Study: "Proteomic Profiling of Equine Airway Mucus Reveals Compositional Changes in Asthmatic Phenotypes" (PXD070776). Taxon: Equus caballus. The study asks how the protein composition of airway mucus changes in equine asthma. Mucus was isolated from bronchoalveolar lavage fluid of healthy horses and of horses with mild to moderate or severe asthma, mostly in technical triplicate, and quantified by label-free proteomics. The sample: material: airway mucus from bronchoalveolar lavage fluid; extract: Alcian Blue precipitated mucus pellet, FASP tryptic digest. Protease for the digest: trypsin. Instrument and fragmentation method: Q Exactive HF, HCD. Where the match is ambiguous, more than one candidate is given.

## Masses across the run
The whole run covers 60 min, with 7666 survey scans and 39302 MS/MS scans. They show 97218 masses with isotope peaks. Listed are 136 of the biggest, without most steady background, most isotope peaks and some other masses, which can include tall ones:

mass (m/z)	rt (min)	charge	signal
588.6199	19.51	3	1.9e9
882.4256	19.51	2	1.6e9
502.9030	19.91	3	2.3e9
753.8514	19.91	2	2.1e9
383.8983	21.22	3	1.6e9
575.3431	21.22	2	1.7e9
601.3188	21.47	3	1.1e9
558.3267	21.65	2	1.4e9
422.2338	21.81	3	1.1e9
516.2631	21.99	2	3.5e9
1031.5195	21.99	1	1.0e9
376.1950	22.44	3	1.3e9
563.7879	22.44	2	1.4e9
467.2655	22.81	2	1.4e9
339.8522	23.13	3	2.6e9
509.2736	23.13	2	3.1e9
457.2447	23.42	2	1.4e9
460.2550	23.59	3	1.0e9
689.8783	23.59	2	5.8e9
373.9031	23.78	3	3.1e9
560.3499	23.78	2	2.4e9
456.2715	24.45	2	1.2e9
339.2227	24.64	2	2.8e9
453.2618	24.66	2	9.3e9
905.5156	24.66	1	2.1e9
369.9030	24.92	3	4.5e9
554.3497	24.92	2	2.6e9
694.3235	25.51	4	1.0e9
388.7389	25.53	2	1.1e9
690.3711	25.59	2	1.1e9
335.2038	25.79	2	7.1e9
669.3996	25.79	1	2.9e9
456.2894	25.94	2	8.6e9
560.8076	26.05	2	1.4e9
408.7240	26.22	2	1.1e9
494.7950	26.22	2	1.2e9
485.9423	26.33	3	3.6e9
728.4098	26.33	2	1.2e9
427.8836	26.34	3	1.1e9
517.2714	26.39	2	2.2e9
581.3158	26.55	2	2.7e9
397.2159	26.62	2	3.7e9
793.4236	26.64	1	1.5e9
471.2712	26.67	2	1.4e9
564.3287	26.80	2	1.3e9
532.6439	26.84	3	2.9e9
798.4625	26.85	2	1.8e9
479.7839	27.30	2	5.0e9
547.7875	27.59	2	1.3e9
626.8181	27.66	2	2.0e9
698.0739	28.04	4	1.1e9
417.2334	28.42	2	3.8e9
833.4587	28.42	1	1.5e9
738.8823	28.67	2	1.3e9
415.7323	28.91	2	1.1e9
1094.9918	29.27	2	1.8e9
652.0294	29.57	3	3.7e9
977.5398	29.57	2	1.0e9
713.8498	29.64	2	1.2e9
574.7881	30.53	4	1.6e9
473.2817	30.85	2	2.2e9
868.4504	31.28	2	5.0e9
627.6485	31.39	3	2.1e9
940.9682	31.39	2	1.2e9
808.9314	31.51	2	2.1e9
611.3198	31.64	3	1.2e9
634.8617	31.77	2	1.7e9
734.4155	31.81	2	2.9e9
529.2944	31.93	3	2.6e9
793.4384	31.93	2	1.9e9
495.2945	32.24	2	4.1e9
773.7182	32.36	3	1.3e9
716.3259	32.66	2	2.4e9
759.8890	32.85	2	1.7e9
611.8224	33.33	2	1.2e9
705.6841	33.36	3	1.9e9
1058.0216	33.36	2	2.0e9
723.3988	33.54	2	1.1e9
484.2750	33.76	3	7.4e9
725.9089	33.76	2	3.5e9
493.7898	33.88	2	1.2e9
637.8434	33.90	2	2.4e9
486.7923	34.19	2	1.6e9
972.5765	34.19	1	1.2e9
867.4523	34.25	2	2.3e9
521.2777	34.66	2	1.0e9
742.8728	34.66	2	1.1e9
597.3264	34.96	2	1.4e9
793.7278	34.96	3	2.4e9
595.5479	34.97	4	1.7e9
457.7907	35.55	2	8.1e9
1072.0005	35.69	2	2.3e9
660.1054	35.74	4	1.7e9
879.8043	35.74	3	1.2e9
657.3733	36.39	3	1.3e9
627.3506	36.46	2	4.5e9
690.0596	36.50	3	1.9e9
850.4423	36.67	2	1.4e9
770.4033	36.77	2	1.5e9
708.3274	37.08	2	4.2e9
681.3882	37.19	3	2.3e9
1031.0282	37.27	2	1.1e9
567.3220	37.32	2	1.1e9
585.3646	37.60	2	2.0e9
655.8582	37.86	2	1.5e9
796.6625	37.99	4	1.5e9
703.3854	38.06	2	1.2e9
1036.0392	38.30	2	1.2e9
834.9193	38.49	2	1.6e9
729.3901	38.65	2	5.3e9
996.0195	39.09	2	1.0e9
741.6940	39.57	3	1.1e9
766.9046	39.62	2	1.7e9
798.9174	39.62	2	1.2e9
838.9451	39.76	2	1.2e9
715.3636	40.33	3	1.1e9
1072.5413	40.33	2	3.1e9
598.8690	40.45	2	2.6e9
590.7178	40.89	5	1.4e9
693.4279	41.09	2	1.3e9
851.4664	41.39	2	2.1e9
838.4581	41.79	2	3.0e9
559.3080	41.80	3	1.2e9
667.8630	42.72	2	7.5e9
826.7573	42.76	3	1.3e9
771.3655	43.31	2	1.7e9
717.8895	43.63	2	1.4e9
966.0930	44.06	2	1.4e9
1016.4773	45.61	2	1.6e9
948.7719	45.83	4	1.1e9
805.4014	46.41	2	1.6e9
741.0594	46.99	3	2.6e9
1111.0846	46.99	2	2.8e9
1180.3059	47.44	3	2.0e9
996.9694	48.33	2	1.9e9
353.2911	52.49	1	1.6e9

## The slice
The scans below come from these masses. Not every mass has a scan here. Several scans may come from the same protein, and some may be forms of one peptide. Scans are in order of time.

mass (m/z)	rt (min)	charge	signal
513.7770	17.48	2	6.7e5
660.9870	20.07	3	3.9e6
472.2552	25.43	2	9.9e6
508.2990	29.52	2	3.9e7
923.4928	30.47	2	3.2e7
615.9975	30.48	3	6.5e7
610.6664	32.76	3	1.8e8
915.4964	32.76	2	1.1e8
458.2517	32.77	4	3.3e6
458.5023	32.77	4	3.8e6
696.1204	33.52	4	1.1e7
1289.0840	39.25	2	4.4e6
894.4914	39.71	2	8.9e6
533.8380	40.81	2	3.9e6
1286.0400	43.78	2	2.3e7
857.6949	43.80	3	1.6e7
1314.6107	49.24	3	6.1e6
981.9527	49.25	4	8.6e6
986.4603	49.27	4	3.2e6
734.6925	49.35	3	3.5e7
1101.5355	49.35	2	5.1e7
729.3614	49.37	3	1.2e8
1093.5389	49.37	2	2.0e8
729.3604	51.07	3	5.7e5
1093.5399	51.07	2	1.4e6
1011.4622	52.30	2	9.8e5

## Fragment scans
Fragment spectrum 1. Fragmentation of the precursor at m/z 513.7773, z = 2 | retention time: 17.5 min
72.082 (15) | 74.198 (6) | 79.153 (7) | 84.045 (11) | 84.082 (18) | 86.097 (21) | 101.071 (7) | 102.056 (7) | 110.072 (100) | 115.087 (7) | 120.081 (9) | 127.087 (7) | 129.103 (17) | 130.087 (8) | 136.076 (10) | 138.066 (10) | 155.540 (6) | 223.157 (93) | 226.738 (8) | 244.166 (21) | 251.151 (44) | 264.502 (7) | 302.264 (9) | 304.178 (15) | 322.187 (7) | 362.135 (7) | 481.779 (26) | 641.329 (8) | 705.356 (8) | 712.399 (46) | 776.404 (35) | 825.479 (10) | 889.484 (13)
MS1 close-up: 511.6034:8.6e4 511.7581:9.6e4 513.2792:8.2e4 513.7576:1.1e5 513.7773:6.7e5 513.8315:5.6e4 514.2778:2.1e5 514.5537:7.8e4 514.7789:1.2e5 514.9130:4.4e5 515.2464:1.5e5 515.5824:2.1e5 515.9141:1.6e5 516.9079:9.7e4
Putative IDs:
- HIALSNM[Oxidation]PK (confidence 99%)
Assigned peaks: [(84.082, "K-NH3 immonium"), (86.097, "L/I immonium"), (110.072, "H immonium"), (129.103, "y1-H2O+"), (130.087, "y1-NH3+"), (223.157, "a2+"), (244.166, "y2+"), (251.151, "b2+"), (304.178, "b3-H2O+"), (322.187, "b3+"), (481.779, "prec-CH4SO++"), (705.356, "y6+"), (712.399, "y7-CH4SO+"), (776.404, "y7+"), (889.484, "y8+")]

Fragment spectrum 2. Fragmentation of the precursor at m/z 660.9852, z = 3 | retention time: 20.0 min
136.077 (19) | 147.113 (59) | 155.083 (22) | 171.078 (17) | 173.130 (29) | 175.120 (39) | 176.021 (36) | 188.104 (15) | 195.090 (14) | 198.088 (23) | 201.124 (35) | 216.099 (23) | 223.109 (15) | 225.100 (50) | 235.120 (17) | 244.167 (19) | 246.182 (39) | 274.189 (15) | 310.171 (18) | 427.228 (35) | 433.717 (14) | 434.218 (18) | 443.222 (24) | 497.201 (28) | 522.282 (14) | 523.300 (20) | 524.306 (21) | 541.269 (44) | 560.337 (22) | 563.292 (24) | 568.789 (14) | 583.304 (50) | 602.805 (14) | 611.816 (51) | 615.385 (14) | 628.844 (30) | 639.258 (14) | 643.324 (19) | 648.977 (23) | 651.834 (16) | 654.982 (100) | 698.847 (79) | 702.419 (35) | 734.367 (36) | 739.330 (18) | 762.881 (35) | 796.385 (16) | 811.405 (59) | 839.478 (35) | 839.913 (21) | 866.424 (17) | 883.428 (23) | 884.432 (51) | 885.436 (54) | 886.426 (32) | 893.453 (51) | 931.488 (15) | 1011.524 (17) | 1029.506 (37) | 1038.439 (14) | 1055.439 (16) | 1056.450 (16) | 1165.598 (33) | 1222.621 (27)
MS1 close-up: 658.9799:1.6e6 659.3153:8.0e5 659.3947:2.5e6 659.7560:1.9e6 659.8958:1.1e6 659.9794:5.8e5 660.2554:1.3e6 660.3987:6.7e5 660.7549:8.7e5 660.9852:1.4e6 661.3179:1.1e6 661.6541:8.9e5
Putative IDs:
- QSSGPGASSGPGGDHSELVVR (confidence 99%)
Assigned peaks: [(155.083, "GP internal"), (175.120, "y1+"), (188.104, "a2+"), (198.088, "b2-H2O+"), (216.099, "b2+"), (225.100, "HS internal"), (274.189, "y2+"), (497.201, "b6-NH3+"), (583.304, "y11++"), (602.805, "y12-H2O++"), (611.816, "y12++"), (615.385, "y5+"), (654.982, "prec-H2O+++"), (698.847, "y14++"), (702.419, "y6+"), (734.367, "y15++"), (762.881, "y16++"), (811.405, "y17++"), (839.478, "y7+"), (839.913, "y18++"), (883.428, "y19++"), (1011.524, "y9+"), (1165.598, "y11+"), (1222.621, "y12+")]

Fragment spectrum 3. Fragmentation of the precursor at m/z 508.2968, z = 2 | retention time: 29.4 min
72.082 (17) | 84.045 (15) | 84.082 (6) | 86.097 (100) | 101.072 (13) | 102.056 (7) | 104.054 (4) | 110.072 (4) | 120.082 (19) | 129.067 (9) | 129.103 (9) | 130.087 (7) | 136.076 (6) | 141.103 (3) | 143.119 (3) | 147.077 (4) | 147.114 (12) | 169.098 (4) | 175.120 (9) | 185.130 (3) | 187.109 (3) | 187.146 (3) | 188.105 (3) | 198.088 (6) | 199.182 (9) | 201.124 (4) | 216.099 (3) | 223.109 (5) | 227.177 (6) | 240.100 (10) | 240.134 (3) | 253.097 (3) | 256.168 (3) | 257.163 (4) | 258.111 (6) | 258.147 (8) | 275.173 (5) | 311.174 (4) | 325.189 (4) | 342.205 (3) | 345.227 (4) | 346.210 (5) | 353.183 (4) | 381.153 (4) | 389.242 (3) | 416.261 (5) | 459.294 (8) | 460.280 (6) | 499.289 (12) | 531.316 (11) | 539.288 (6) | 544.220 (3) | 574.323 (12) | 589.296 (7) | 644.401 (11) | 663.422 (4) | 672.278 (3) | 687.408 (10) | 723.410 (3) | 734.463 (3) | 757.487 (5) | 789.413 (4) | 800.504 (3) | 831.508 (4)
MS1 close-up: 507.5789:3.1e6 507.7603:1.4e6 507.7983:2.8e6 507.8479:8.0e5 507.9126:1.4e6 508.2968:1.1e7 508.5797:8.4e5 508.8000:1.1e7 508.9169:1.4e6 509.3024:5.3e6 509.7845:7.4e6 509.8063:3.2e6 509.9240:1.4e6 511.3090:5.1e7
Putative IDs:
- QSILDLAQK (confidence 99%)
Assigned peaks: [(84.045, "Q-NH3 immonium"), (84.082, "K-NH3 immonium"), (86.097, "L/I immonium"), (101.072, "a1+"), (129.103, "y1-H2O+"), (130.087, "y1-NH3+"), (147.114, "y1+"), (185.130, "LA internal"), (188.105, "a2+"), (198.088, "b2-H2O+"), (199.182, "IL-CO internal"), (201.124, "SI internal"), (216.099, "b2+"), (227.177, "IL internal"), (257.163, "y2-H2O+"), (258.147, "y2-NH3+"), (275.173, "y2+"), (311.174, "b3-H2O+"), (342.205, "ILD internal"), (346.210, "y3+"), (459.294, "y4+"), (499.289, "prec-H2O++"), (539.288, "b5-H2O+"), (574.323, "y5+"), (687.408, "y6+"), (723.410, "b7-H2O+")]

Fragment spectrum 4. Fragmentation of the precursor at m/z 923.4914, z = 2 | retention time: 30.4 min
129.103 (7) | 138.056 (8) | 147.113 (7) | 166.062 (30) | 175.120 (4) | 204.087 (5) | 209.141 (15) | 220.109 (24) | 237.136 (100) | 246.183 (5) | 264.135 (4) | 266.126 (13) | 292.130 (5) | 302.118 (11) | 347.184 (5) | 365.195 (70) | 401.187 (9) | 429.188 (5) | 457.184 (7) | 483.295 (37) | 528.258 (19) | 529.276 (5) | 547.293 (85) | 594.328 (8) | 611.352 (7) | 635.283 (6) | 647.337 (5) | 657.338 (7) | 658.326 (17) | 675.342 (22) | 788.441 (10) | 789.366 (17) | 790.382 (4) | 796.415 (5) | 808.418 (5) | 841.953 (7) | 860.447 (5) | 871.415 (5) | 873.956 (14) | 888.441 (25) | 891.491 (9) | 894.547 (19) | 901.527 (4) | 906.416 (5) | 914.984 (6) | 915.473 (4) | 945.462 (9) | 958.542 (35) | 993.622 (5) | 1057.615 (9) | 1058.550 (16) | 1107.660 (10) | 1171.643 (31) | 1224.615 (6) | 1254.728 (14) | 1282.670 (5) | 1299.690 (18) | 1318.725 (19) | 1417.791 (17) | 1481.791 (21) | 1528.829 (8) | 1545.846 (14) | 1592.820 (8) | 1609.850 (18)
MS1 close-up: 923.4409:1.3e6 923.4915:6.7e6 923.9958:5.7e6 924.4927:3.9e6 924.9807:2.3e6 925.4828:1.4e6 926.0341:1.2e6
Putative IDs:
- VHQYFNVGLIQPGM[Oxidation]VK (confidence 98%)
Assigned peaks: [(129.103, "y1-H2O+"), (147.113, "y1+"), (209.141, "a2+"), (237.136, "b2+"), (246.183, "y2+"), (264.135, "QY-CO internal"), (266.126, "HQ internal"), (292.130, "QY internal"), (302.118, "PGM[Oxidation] internal"), (347.184, "b3-H2O+"), (365.195, "b3+"), (401.187, "PGM[Oxidation]V internal"), (429.188, "HQY internal"), (483.295, "y5-CH4SO+"), (528.258, "b4+"), (547.293, "y5+"), (611.352, "y6-CH4SO+"), (658.326, "y6-NH3+"), (788.441, "y7+"), (789.366, "b6+"), (841.953, "y15-CH4SO++"), (860.447, "a7+"), (871.415, "b7-NH3+"), (873.956, "y15++"), (888.441, "b7+"), (891.491, "prec-CH4SO++"), (894.547, "y9-CH4SO+"), (901.527, "y8+"), (914.984, "prec-NH3++"), (945.462, "b8+"), (958.542, "y9+"), (1057.615, "y10+"), (1058.550, "b9+"), (1107.660, "y11-CH4SO+"), (1254.728, "y12-CH4SO+"), (1282.670, "b11-NH3+"), (1299.690, "b11+"), (1318.725, "y12+"), (1417.791, "y13-CH4SO+"), (1481.791, "y13+"), (1545.846, "y14-CH4SO+"), (1592.820, "y14-NH3+"), (1609.850, "y14+")]

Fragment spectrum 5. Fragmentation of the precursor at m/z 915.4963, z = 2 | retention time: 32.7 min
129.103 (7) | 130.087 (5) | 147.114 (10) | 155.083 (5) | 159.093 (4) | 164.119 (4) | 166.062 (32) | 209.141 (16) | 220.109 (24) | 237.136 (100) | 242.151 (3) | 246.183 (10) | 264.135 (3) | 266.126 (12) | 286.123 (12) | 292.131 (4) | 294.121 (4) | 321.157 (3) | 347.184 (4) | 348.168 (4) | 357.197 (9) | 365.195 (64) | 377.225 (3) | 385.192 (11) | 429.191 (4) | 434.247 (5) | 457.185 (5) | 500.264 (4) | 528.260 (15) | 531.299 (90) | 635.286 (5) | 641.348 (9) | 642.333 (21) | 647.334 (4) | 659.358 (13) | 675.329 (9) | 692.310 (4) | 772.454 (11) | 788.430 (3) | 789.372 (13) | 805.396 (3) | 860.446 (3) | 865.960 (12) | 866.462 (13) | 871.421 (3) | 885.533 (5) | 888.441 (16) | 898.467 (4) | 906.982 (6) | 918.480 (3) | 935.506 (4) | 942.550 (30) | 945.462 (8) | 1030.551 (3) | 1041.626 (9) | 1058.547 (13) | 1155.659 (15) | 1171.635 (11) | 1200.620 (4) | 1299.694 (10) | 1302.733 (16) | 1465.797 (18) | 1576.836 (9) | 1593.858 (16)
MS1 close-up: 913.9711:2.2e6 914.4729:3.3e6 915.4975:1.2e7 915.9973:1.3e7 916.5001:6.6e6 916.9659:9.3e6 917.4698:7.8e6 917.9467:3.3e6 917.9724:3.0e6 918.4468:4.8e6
Against scan 4, this peptide measures about 15.99 Da lighter. Recurring here: that scan's b4+, b6+, b7+, b8+, b9+, b11+, y1+ and y2+. Moved by the same mass: scan 4's y5+ to 531.299, y8+ to 885.533, y9+ to 942.550, y10+ to 1041.626, y12+ to 1302.733.
Putative IDs:
- VHQYFNVGLIQPGMVK (confidence 99%)
Assigned peaks: [(129.103, "y1-H2O+"), (130.087, "y1-NH3+"), (147.114, "y1+"), (155.083, "PG internal"), (209.141, "a2+"), (237.136, "b2+"), (242.151, "IQ internal"), (246.183, "y2+"), (264.135, "QY-CO internal"), (266.126, "HQ internal"), (286.123, "PGM internal"), (292.131, "QY internal"), (347.184, "b3-H2O+"), (348.168, "b3-NH3+"), (365.195, "b3+"), (377.225, "y3+"), (385.192, "PGMV internal"), (429.191, "HQY internal"), (434.247, "y4+"), (500.264, "a4+"), (528.260, "b4+"), (531.299, "y5+"), (641.348, "b11-H2O++"), (642.333, "y6-NH3+"), (647.334, "a5+"), (659.358, "y6+"), (675.329, "b5+"), (789.372, "b6+"), (860.446, "a7+"), (865.960, "y15++"), (866.462, "y15++ 13C"), (871.421, "b7-NH3+"), (885.533, "y8+"), (888.441, "b7+"), (906.982, "prec-NH3++"), (942.550, "y9+"), (945.462, "b8+"), (1030.551, "a9+"), (1041.626, "y10+"), (1058.547, "b9+"), (1155.659, "y11+"), (1171.635, "b10+"), (1299.694, "b11+"), (1302.733, "y12+"), (1465.797, "y13+"), (1576.836, "y14-NH3+"), (1593.858, "y14+")]

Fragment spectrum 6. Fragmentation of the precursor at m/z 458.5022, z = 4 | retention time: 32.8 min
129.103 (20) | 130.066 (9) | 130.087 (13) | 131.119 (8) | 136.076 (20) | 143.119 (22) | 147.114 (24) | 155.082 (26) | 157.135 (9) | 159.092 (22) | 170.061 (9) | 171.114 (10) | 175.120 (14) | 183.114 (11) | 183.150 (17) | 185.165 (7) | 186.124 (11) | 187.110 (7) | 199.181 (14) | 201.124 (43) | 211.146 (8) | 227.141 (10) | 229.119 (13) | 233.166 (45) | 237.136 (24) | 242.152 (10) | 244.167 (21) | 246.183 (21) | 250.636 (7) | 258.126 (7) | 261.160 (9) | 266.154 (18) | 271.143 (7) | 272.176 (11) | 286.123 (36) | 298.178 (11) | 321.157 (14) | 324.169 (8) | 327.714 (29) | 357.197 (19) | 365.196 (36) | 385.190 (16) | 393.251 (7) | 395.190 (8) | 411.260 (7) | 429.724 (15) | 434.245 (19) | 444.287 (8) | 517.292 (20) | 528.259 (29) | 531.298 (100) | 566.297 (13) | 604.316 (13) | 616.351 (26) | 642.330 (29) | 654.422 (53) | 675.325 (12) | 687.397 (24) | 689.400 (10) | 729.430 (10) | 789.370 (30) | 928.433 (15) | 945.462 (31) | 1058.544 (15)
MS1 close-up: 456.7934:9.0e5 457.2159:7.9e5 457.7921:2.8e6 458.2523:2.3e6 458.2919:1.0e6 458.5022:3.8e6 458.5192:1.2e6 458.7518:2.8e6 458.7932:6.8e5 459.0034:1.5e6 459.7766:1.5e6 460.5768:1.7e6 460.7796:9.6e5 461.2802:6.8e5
Putative IDs:
- VHQYFNVGLIQPGMVK as its M+1 isotope (confidence 99%)
Assigned peaks: [(129.103, "y1-H2O+"), (130.087, "y1-NH3+"), (136.076, "Y immonium"), (147.114, "y1+"), (237.136, "b2+"), (246.183, "y2+"), (266.154, "y5++"), (271.143, "NVG internal"), (286.123, "PGM internal"), (365.196, "b3+"), (385.190, "PGMV internal"), (395.190, "b6++"), (434.245, "y4+"), (528.259, "b4+"), (531.298, "y5+"), (642.330, "y6-NH3+"), (675.325, "b5+"), (789.370, "b6+"), (928.433, "b8-NH3+"), (945.462, "b8+"), (1058.544, "b9+")]

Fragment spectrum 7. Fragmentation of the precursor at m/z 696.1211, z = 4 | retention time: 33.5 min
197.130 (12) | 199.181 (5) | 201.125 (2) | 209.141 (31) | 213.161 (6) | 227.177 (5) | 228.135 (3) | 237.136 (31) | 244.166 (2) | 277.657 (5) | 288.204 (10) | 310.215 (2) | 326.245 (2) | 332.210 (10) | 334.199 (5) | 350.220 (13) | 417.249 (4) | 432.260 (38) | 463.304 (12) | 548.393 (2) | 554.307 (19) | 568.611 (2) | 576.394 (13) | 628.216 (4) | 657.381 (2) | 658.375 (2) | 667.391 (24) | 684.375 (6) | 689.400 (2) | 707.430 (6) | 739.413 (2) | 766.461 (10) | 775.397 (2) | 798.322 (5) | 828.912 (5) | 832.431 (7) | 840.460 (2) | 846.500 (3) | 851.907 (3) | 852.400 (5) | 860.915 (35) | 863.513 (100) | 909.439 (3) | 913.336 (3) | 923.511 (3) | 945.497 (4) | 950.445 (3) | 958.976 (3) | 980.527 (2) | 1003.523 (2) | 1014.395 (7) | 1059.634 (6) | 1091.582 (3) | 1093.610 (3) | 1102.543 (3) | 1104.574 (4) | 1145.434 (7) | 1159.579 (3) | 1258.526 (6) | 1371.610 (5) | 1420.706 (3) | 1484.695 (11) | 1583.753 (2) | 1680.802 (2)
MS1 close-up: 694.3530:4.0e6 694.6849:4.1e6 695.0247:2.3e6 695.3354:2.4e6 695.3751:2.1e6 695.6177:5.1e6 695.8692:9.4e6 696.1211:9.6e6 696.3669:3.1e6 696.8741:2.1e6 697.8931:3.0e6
Putative IDs:
- HVILLMTDGLHNM[Oxidation]GGDPVPVIHEIR as its M+2 isotope (confidence 99%)
Assigned peaks: [(197.130, "PV internal"), (199.181, "IL-CO internal"), (209.141, "a2+"), (213.161, "VI internal"), (227.177, "IL internal"), (237.136, "b2+"), (277.657, "y4++"), (288.204, "y2+"), (310.215, "PVI internal"), (326.245, "VIL internal"), (332.210, "b3-H2O+"), (334.199, "y5++"), (350.220, "b3+"), (417.249, "y3+"), (432.260, "y7++"), (463.304, "b4+"), (548.393, "a5+"), (554.307, "y4+"), (576.394, "b5+"), (667.391, "y5+"), (689.400, "PVIHEI internal"), (707.430, "b6+"), (766.461, "y6+"), (775.397, "y14++"), (851.907, "b16-H2O++"), (852.400, "b16-NH3++"), (860.915, "b16++"), (863.513, "y7+"), (909.439, "b17++"), (923.511, "b8+"), (958.976, "b18++"), (980.527, "b9+"), (1059.634, "y9+"), (1093.610, "b10+"), (1102.543, "y20++"), (1104.574, "b21-H2O++")]

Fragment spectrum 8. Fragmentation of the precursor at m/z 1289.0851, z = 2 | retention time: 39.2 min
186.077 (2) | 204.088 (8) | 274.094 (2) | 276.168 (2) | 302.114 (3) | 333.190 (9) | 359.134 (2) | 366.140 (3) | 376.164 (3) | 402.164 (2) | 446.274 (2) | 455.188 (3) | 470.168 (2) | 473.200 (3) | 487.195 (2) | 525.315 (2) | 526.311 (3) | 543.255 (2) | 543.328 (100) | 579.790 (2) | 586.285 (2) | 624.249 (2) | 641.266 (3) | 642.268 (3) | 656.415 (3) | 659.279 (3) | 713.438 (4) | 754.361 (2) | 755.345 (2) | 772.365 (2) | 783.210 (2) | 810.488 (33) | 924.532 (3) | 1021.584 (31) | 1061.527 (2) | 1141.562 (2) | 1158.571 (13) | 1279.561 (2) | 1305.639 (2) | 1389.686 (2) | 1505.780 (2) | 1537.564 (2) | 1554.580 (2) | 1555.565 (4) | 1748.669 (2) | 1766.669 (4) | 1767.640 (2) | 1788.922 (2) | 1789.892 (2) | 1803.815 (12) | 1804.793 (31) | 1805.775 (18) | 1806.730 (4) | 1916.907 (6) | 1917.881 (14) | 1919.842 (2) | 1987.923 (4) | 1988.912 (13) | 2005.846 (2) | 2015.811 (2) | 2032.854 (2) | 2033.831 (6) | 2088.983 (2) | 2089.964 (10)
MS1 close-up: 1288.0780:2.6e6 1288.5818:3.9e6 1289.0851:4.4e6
Putative IDs:
- WDGQTAICDDGAGYCPNPGIPLGTR (confidence 99%)
Assigned peaks: [(276.168, "y2+"), (302.114, "b2+"), (333.190, "y3+"), (359.134, "b3+"), (402.164, "DGQT internal"), (446.274, "y4+"), (470.168, "b4-NH3+"), (487.195, "b4+"), (525.315, "y5-H2O+"), (543.328, "y5+"), (641.266, "b6-H2O+"), (656.415, "y6+"), (659.279, "b6+"), (713.438, "y7+"), (754.361, "b7-H2O+"), (755.345, "b7-NH3+"), (772.365, "b7+"), (810.488, "y8+"), (924.532, "y9+"), (1021.584, "y10+")]

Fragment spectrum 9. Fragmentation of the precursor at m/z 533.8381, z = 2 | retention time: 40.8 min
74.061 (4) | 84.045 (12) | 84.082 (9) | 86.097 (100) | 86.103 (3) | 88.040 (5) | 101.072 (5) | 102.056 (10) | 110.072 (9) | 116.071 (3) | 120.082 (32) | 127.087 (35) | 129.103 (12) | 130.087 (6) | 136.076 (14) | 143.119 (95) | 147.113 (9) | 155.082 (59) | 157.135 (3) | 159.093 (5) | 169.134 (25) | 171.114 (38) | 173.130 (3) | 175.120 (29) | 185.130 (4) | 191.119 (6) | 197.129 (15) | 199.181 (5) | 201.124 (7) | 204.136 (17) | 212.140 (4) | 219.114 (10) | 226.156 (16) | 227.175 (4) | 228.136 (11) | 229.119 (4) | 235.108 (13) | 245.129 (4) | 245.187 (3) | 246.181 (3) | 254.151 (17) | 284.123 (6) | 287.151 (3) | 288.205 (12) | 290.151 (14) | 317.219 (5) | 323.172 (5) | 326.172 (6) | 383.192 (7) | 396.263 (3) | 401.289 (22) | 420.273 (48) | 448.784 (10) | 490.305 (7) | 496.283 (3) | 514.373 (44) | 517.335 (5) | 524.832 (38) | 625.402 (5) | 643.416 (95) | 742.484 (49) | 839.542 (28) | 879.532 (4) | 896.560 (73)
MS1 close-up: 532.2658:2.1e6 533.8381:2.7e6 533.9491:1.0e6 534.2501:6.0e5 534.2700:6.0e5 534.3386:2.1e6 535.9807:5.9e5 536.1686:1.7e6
Putative IDs:
- GLGPVELLLR (confidence 99%)
Assigned peaks: [(84.045, "E-H2O immonium"), (86.097, "L/I immonium"), (102.056, "E immonium"), (127.087, "GP-CO internal"), (143.119, "a2+"), (155.082, "GP internal"), (169.134, "PV-CO internal"), (171.114, "b2+"), (175.120, "y1+"), (197.129, "PV internal"), (199.181, "LL-CO internal"), (201.124, "VE-CO internal"), (227.175, "LL internal"), (228.136, "b3+"), (229.119, "VE internal"), (254.151, "GPV internal"), (288.205, "y2+"), (326.172, "PVE internal"), (383.192, "GPVE internal"), (401.289, "y3+"), (420.273, "y7++"), (448.784, "y8++"), (514.373, "y4+"), (524.832, "prec-H2O++"), (625.402, "y5-H2O+"), (643.416, "y5+"), (742.484, "y6+"), (839.542, "y7+"), (879.532, "y8-NH3+"), (896.560, "y8+")]

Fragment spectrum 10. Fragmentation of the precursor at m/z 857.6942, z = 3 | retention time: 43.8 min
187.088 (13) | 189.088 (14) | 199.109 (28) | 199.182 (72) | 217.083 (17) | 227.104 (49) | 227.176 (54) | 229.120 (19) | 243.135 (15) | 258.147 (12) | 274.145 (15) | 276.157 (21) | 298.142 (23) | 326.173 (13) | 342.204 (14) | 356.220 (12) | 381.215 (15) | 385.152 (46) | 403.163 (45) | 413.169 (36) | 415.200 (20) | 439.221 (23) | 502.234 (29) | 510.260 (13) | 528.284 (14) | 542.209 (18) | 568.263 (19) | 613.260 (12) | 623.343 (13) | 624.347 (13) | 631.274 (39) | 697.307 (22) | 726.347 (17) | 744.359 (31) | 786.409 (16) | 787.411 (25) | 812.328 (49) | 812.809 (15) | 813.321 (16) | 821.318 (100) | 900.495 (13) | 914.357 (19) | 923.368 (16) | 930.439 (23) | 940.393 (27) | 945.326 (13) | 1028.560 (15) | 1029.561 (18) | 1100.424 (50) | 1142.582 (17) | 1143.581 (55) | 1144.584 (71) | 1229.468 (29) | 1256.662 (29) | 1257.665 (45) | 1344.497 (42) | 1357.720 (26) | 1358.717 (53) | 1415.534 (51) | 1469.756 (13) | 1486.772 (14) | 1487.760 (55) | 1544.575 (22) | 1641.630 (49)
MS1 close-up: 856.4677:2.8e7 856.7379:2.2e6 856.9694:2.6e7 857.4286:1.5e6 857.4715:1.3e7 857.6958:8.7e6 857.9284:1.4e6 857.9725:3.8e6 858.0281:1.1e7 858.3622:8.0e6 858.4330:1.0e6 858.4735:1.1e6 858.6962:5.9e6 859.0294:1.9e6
Putative IDs:
- DTWVELWPEADEC[Carbamidomethyl]QDEEYEK (confidence 99%)
Assigned peaks: [(189.088, "a2+"), (199.109, "PE-CO internal"), (217.083, "b2+"), (227.104, "PE internal"), (229.120, "VE internal"), (243.135, "EL internal"), (258.147, "y2-H2O+"), (276.157, "y2+"), (298.142, "PEA internal"), (342.204, "VEL internal"), (385.152, "b3-H2O+"), (403.163, "b3+"), (413.169, "PEAD internal"), (415.200, "WVE internal"), (439.221, "y3+"), (502.234, "b4+"), (528.284, "WVEL internal"), (542.209, "PEADE internal"), (568.263, "y4+"), (613.260, "b5-H2O+"), (631.274, "b5+"), (697.307, "y5+"), (726.347, "b6-H2O+"), (744.359, "b6+"), (812.328, "y6+"), (812.809, "y13-NH3++"), (821.318, "y13++"), (914.357, "y14++"), (923.368, "y7-NH3+"), (930.439, "b7+"), (940.393, "y7+"), (1100.424, "y8+"), (1229.468, "y9+"), (1344.497, "y10+"), (1415.534, "y11+"), (1544.575, "y12+"), (1641.630, "y13+")]
Further peaks fit a co-eluting peptide: LLETIDQLYLEYAK, charge 2, m/z 856.47; its peaks: b2+ 227.176, b3+ 356.220, y3+ 381.215, y4+ 510.260, y5+ 623.343, y6+ 786.409, y9+ 1142.582

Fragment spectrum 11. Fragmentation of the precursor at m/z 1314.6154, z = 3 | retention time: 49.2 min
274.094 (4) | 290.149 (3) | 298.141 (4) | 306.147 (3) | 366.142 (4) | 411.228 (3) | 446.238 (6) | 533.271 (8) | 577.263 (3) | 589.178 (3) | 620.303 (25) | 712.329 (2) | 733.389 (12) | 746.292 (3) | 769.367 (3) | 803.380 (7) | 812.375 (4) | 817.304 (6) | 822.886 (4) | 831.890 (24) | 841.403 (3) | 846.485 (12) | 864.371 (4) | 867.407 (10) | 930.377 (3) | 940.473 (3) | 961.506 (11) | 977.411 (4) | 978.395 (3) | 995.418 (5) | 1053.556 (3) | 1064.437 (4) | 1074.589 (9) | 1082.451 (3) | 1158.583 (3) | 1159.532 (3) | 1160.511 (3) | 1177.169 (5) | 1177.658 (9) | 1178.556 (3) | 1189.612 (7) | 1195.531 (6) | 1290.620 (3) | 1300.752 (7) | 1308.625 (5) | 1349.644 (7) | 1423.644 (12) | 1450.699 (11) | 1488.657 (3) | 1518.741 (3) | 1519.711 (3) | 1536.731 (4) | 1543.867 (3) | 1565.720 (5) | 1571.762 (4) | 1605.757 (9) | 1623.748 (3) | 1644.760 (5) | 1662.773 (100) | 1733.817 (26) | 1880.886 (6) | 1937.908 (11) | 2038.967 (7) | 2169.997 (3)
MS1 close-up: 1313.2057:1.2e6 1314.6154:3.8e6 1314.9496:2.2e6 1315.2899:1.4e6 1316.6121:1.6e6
Putative IDs:
- YLGNEDATMSILDISM[Oxidation]MTGFAPDTC[Carbamidomethyl]DLDLLSSGVDR as its M+2 isotope (confidence 55%)
- YLGNEDATMSILDISMM[Oxidation]TGFAPDTC[Carbamidomethyl]DLDLLSSGVDR as its M+2 isotope (confidence 30%)
Assigned peaks, taking the likeliest candidate: [(290.149, "y2+"), (306.147, "TGF internal"), (446.238, "y4+"), (533.271, "y5+"), (577.263, "b5+"), (620.303, "y6+"), (733.389, "y7+"), (746.292, "b7-NH3+"), (822.886, "y15-H2O++"), (831.890, "y15++"), (846.485, "y8+"), (864.371, "b8+"), (867.407, "y16++"), (961.506, "y9+"), (977.411, "b9-H2O+"), (978.395, "b9-NH3+"), (995.418, "b9+"), (1064.437, "b10-H2O+"), (1074.589, "y10+"), (1082.451, "b10+"), (1189.612, "y11+"), (1195.531, "b11+"), (1290.620, "b12-H2O+"), (1308.625, "b12+"), (1349.644, "y12+"), (1423.644, "b13+"), (1450.699, "y13+"), (1518.741, "b14-H2O+"), (1519.711, "b14-NH3+"), (1536.731, "b14+"), (1565.720, "y14+"), (1605.757, "b15-H2O+"), (1623.748, "b15+"), (1644.760, "y15-H2O+"), (1662.773, "y15+"), (1733.817, "y16+"), (1880.886, "y17+"), (1937.908, "y18+"), (2038.967, "y19+"), (2169.997, "y20+")]

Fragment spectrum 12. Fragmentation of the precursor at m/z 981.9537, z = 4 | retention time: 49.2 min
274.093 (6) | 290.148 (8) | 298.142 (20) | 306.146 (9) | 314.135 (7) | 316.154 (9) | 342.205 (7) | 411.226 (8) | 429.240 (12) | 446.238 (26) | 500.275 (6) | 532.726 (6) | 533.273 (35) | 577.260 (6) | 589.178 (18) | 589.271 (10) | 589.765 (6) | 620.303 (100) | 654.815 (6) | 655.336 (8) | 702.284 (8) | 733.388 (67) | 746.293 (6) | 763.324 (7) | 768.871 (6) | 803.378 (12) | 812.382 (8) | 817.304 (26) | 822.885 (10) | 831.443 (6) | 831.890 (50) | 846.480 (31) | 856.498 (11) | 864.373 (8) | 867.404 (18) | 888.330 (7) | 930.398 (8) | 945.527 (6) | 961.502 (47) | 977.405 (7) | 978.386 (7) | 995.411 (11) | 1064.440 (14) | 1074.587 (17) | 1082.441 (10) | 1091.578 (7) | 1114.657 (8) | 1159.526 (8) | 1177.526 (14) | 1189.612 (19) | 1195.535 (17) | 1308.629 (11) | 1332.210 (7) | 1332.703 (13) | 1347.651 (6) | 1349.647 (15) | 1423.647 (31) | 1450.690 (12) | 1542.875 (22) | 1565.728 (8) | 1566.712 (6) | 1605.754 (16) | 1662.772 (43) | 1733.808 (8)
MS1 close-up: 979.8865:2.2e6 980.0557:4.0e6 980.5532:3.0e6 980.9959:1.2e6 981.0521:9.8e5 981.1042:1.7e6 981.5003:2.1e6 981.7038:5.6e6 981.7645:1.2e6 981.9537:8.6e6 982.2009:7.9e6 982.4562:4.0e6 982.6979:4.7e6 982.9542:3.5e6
Putative IDs:
- YLGNEDATMSILDISMMTGFAPDTC[Carbamidomethyl]DLDLLSSGVDR as its M+1 isotope (confidence 99%)
Assigned peaks: [(290.148, "y2+"), (298.142, "DIS-H2O internal"), (306.146, "TGF internal"), (314.135, "PDT internal"), (316.154, "DIS internal"), (342.205, "ILD internal"), (429.240, "SILD internal"), (446.238, "y4+"), (533.273, "y5+"), (577.260, "b5+"), (620.303, "y6+"), (702.284, "PDTC[Carbamidomethyl]DL internal"), (733.388, "y7+"), (746.293, "b7-NH3+"), (763.324, "b7+"), (822.885, "y15-H2O++"), (831.890, "y15++"), (846.480, "y8+"), (864.373, "b8+"), (867.404, "y16++"), (961.502, "y9+"), (977.405, "b9-H2O+"), (978.386, "b9-NH3+"), (995.411, "b9+"), (1064.440, "b10-H2O+"), (1074.587, "y10+"), (1082.441, "b10+"), (1177.526, "b11-H2O+"), (1189.612, "y11+"), (1195.535, "b11+"), (1308.629, "b12+"), (1349.647, "y12+"), (1423.647, "b13+"), (1450.690, "y13+"), (1565.728, "y14+"), (1605.754, "b15-H2O+"), (1662.772, "y15+"), (1733.808, "y16+")]

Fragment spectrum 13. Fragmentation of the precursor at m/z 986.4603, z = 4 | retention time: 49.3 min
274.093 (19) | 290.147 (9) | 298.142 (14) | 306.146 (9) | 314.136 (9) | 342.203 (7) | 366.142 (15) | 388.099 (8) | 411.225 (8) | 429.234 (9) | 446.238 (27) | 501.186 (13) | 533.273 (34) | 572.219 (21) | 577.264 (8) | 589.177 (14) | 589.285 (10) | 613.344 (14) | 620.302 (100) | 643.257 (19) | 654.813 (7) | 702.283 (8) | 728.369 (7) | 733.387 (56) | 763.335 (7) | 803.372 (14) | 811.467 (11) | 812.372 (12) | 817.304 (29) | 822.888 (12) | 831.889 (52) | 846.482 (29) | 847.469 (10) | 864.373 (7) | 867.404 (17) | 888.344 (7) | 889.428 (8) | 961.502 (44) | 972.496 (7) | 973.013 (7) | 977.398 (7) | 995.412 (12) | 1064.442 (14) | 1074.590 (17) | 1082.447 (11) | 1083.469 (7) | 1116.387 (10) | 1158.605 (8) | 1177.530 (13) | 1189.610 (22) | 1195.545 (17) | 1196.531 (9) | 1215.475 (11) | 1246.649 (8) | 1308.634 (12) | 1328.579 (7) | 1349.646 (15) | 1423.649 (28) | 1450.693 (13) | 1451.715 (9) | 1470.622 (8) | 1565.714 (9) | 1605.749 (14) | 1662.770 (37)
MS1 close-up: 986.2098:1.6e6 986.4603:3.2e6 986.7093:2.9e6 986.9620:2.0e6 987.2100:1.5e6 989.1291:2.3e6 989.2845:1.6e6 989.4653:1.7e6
Putative IDs:
- YLGNEDATMSILDISMM[Oxidation]TGFAPDTC[Carbamidomethyl]DLDLLSSGVDR as its M+3 isotope (confidence 60%)
- YLGNEDATMSILDISM[Oxidation]MTGFAPDTC[Carbamidomethyl]DLDLLSSGVDR as its M+3 isotope (confidence 40%)
Assigned peaks, taking the likeliest candidate: [(290.147, "y2+"), (306.146, "TGF internal"), (314.136, "PDT internal"), (342.203, "ILD internal"), (429.234, "SILD internal"), (446.238, "y4+"), (533.273, "y5+"), (577.264, "b5+"), (620.302, "y6+"), (702.283, "PDTC[Carbamidomethyl]DL internal"), (733.387, "y7+"), (763.335, "b7+"), (822.888, "y15-H2O++"), (831.889, "y15++"), (846.482, "y8+"), (864.373, "b8+"), (867.404, "y16++"), (961.502, "y9+"), (977.398, "b9-H2O+"), (995.412, "b9+"), (1064.442, "b10-H2O+"), (1074.590, "y10+"), (1082.447, "b10+"), (1177.530, "b11-H2O+"), (1189.610, "y11+"), (1195.545, "b11+"), (1308.634, "b12+"), (1349.646, "y12+"), (1423.649, "b13+"), (1450.693, "y13+"), (1565.714, "y14+"), (1605.749, "b15-H2O+"), (1662.770, "y15+")]

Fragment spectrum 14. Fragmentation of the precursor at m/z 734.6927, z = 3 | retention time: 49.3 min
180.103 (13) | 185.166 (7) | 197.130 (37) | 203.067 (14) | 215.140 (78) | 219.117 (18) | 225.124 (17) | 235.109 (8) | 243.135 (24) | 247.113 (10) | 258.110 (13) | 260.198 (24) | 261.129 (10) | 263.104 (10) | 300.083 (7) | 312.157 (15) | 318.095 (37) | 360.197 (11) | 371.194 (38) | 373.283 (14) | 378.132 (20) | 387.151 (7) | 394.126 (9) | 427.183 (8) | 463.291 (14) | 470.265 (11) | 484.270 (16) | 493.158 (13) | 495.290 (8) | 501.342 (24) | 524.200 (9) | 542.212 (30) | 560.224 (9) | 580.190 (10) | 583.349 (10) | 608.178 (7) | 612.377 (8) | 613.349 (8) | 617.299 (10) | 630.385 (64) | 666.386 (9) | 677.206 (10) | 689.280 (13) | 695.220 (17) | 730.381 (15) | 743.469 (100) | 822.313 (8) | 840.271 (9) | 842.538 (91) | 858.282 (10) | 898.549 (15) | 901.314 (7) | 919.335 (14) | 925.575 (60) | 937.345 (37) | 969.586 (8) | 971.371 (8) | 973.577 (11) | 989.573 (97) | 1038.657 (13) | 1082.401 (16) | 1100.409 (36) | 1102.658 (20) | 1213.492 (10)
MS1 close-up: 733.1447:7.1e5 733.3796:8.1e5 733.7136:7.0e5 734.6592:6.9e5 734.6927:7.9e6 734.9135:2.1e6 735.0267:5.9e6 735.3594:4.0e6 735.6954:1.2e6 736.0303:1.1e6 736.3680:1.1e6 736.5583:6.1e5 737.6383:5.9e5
Putative IDs:
- ELSDDFDDYIM[Oxidation]VIEQIIK (confidence 99%)
Assigned peaks: [(203.067, "SD internal"), (215.140, "a2+"), (219.117, "M[Oxidation]V-CO internal"), (225.124, "b2-H2O+"), (235.109, "DF-CO internal"), (243.135, "b2+"), (247.113, "M[Oxidation]V internal"), (258.110, "EQ internal"), (260.198, "y2+"), (261.129, "IM[Oxidation] internal"), (263.104, "DF internal"), (300.083, "SDD-H2O internal"), (312.157, "b3-H2O+"), (318.095, "SDD internal"), (360.197, "IM[Oxidation]V internal"), (371.194, "IEQ internal"), (373.283, "y3+"), (378.132, "DDF internal"), (394.126, "DDY internal"), (427.183, "b4-H2O+"), (463.291, "y8-CH4SO++"), (470.265, "VIEQ internal"), (493.158, "DDFD internal"), (495.290, "y8++"), (501.342, "y4+"), (542.212, "b5-H2O+"), (560.224, "b5+"), (612.377, "y5-H2O+"), (630.385, "y5+"), (689.280, "b6-H2O+"), (743.469, "y6+"), (822.313, "b7+"), (842.538, "y7+"), (919.335, "b8-H2O+"), (925.575, "y8-CH4SO+"), (937.345, "b8+"), (989.573, "y8+"), (1038.657, "y9-CH4SO+"), (1082.401, "b9-H2O+"), (1100.409, "b9+"), (1102.658, "y9+"), (1213.492, "b10+")]

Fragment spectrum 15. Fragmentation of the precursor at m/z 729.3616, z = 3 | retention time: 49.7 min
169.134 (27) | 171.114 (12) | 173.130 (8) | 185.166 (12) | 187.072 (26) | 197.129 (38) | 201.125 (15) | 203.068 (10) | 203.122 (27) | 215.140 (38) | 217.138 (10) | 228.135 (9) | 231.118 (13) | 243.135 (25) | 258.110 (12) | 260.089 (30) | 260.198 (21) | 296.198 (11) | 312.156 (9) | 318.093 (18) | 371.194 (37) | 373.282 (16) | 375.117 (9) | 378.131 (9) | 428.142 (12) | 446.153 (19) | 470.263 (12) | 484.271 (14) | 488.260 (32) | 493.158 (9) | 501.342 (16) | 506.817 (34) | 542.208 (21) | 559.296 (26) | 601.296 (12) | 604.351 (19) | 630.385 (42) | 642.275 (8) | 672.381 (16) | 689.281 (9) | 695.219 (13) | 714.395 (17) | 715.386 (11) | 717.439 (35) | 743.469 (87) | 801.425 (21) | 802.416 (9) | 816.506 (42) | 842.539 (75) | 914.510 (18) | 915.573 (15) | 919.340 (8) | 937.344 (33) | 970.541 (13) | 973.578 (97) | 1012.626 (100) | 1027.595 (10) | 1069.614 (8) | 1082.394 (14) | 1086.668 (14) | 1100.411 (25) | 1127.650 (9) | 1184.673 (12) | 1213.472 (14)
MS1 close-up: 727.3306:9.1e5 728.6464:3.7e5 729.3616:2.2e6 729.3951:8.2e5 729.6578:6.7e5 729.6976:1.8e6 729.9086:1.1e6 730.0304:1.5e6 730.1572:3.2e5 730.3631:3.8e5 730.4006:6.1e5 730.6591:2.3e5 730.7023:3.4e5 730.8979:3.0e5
Relative to scan 14, the neutral mass is about 15.99 Da lighter. Shared peaks include scan 14's b8+, b9+, y2+, y3+, y4+, y5+, y6+ and y7+. Moved by the same mass: that scan's y8+ to 973.578, y9+ to 1086.668.
Putative IDs:
- ELSDDFDDYIMVIEQIIK (confidence 99%)
Assigned peaks: [(215.140, "a2+"), (243.135, "b2+"), (260.198, "y2+"), (312.156, "b3-H2O+"), (318.093, "SDD internal"), (371.194, "IEQ internal"), (373.282, "y3+"), (378.131, "DDF internal"), (470.263, "VIEQ internal"), (493.158, "DDFD internal"), (501.342, "y4+"), (542.208, "b5-H2O+"), (630.385, "y5+"), (689.281, "b6-H2O+"), (743.469, "y6+"), (842.539, "y7+"), (919.340, "b8-H2O+"), (937.344, "b8+"), (973.578, "y8+"), (1082.394, "b9-H2O+"), (1086.668, "y9+"), (1100.411, "b9+")]
Further peaks fit a co-eluting peptide: VGAGAPVYLAAVLEYLTAEILELAGNAAR, charge 4, m/z 729.66; its peaks: b3+ 228.135, y5+ 488.260, y6+ 559.296, y7+ 672.381, y8+ 801.425, y9+ 914.510, b11+ 970.541, y10+ 1027.595, b12+ 1069.614

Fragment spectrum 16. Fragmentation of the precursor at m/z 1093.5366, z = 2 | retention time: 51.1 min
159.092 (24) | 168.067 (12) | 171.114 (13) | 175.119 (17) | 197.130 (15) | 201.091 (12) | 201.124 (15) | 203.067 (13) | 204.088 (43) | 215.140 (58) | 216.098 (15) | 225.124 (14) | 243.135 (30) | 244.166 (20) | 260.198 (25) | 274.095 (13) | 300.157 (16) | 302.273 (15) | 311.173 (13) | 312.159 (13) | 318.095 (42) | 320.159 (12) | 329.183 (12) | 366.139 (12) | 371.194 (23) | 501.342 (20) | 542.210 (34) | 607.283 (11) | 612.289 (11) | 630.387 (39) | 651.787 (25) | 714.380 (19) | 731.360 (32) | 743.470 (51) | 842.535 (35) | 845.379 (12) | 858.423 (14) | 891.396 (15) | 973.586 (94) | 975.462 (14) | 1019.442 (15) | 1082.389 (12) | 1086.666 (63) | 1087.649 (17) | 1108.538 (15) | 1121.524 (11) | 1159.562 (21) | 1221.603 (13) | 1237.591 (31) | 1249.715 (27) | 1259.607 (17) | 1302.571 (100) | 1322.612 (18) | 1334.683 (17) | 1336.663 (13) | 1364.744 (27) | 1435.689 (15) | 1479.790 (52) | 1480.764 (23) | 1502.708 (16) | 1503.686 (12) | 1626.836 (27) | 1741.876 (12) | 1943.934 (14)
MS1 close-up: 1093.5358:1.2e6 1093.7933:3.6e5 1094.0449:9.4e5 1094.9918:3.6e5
Same neutral mass as scan 15, at another charge. Recurring here: scan 15's b2+, y2+, y4+, y5+, y6+, y7+, y8+ and y9+.
Putative IDs:
- ELSDDFDDYIMVIEQIIK (confidence 99%)
Assigned peaks: [(201.124, "LS internal"), (203.067, "SD internal"), (215.140, "a2+"), (225.124, "b2-H2O+"), (243.135, "b2+"), (260.198, "y2+"), (312.159, "b3-H2O+"), (318.095, "SDD internal"), (371.194, "IEQ internal"), (501.342, "y4+"), (542.210, "b5-H2O+"), (630.387, "y5+"), (743.470, "y6+"), (842.535, "y7+"), (973.586, "y8+"), (1082.389, "b9-H2O+"), (1086.666, "y9+"), (1249.715, "y10+"), (1364.744, "y11+"), (1479.790, "y12+"), (1626.836, "y13+"), (1741.876, "y14+"), (1943.934, "y16+")]

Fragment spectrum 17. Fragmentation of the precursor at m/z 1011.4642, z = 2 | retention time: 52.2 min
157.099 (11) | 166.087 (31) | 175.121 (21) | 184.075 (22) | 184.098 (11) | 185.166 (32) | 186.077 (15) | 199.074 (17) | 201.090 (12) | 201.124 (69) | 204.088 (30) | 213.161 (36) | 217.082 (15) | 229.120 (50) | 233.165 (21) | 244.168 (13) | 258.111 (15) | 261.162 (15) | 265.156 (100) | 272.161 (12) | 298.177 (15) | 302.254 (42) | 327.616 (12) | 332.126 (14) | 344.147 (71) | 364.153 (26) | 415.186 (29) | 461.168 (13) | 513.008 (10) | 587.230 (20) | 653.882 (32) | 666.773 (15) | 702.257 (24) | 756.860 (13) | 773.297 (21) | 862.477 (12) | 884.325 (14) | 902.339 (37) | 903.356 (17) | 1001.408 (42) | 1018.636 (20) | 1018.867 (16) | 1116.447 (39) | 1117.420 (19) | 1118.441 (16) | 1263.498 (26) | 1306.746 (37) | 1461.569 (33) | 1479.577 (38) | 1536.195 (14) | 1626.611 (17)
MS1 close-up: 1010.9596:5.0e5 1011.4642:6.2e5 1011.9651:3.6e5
Putative IDs: unidentified

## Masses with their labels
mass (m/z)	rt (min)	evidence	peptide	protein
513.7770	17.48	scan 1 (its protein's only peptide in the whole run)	HIALSNM[Oxidation]PK	ERAP2 (rests on one peptide)
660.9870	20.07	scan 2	QSSGPGASSGPGGDHSELVVR	EEF1D
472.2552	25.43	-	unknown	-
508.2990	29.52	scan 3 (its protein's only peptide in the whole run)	QSILDLAQK	BCAT1 (rests on one peptide)
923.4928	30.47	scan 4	VHQYFNVGLIQPGM[Oxidation]VK	Complement C3 (A0A9L0RG95)
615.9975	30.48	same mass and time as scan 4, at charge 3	VHQYFNVGLIQPGM[Oxidation]VK	Complement C3 (A0A9L0RG95)
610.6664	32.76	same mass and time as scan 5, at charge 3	VHQYFNVGLIQPGMVK	Complement C3 (A0A9L0RG95)
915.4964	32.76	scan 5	VHQYFNVGLIQPGMVK	Complement C3 (A0A9L0RG95)
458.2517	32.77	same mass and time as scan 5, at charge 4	VHQYFNVGLIQPGMVK	Complement C3 (A0A9L0RG95)
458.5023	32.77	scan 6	VHQYFNVGLIQPGMVK as its M+1 isotope	Complement C3 (A0A9L0RG95)
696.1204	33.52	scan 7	HVILLMTDGLHNM[Oxidation]GGDPVPVIHEIR as its M+2 isotope	CFB
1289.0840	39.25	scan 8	WDGQTAICDDGAGYCPNPGIPLGTR	CFB
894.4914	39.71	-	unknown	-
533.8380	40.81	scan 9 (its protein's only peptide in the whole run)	GLGPVELLLR	PKN1 (rests on one peptide)
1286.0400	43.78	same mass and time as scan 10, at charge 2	DTWVELWPEADEC[Carbamidomethyl]QDEEYEK	Complement C3 (A0A9L0RG95)
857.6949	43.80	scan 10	DTWVELWPEADEC[Carbamidomethyl]QDEEYEK	Complement C3 (A0A9L0RG95)
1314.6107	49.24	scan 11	YLGNEDATMSILDISM[Oxidation]MTGFAPDTC[Carbamidomethyl]DLDLLSSGVDR as its M+2 isotope (site uncertain)	Complement C3 (A0A9L0RG95)
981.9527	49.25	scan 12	YLGNEDATMSILDISMMTGFAPDTC[Carbamidomethyl]DLDLLSSGVDR as its M+1 isotope	Complement C3 (A0A9L0RG95)
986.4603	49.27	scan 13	YLGNEDATMSILDISMM[Oxidation]TGFAPDTC[Carbamidomethyl]DLDLLSSGVDR as its M+3 isotope (site uncertain)	Complement C3 (A0A9L0RG95)
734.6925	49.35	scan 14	ELSDDFDDYIM[Oxidation]VIEQIIK	Complement C3 (A0A9L0RG95)
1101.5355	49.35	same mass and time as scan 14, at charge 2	ELSDDFDDYIM[Oxidation]VIEQIIK	Complement C3 (A0A9L0RG95)
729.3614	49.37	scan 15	ELSDDFDDYIMVIEQIIK	Complement C3 (A0A9L0RG95)
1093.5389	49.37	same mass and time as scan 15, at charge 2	ELSDDFDDYIMVIEQIIK	Complement C3 (A0A9L0RG95)
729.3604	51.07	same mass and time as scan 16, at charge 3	ELSDDFDDYIMVIEQIIK	Complement C3 (A0A9L0RG95)
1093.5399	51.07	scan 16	ELSDDFDDYIMVIEQIIK	Complement C3 (A0A9L0RG95)
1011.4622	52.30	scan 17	unknown	-

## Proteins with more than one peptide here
- Scans 4, 5, 6, 10, 11, 12, 13, 14, 15 and 16: 4 peptides of Complement C3 (C3, A0A9L0RG95). These scans cover residues 1465-1500, 1536-1551, 1626-1643 and 1698-1717 of its 1736 residues.
- Scans 7 and 8: 2 peptides of Complement factor B (CFB, A0A3Q2IDD2). These scans cover residues 151-175 and 382-406 of its 768 residues.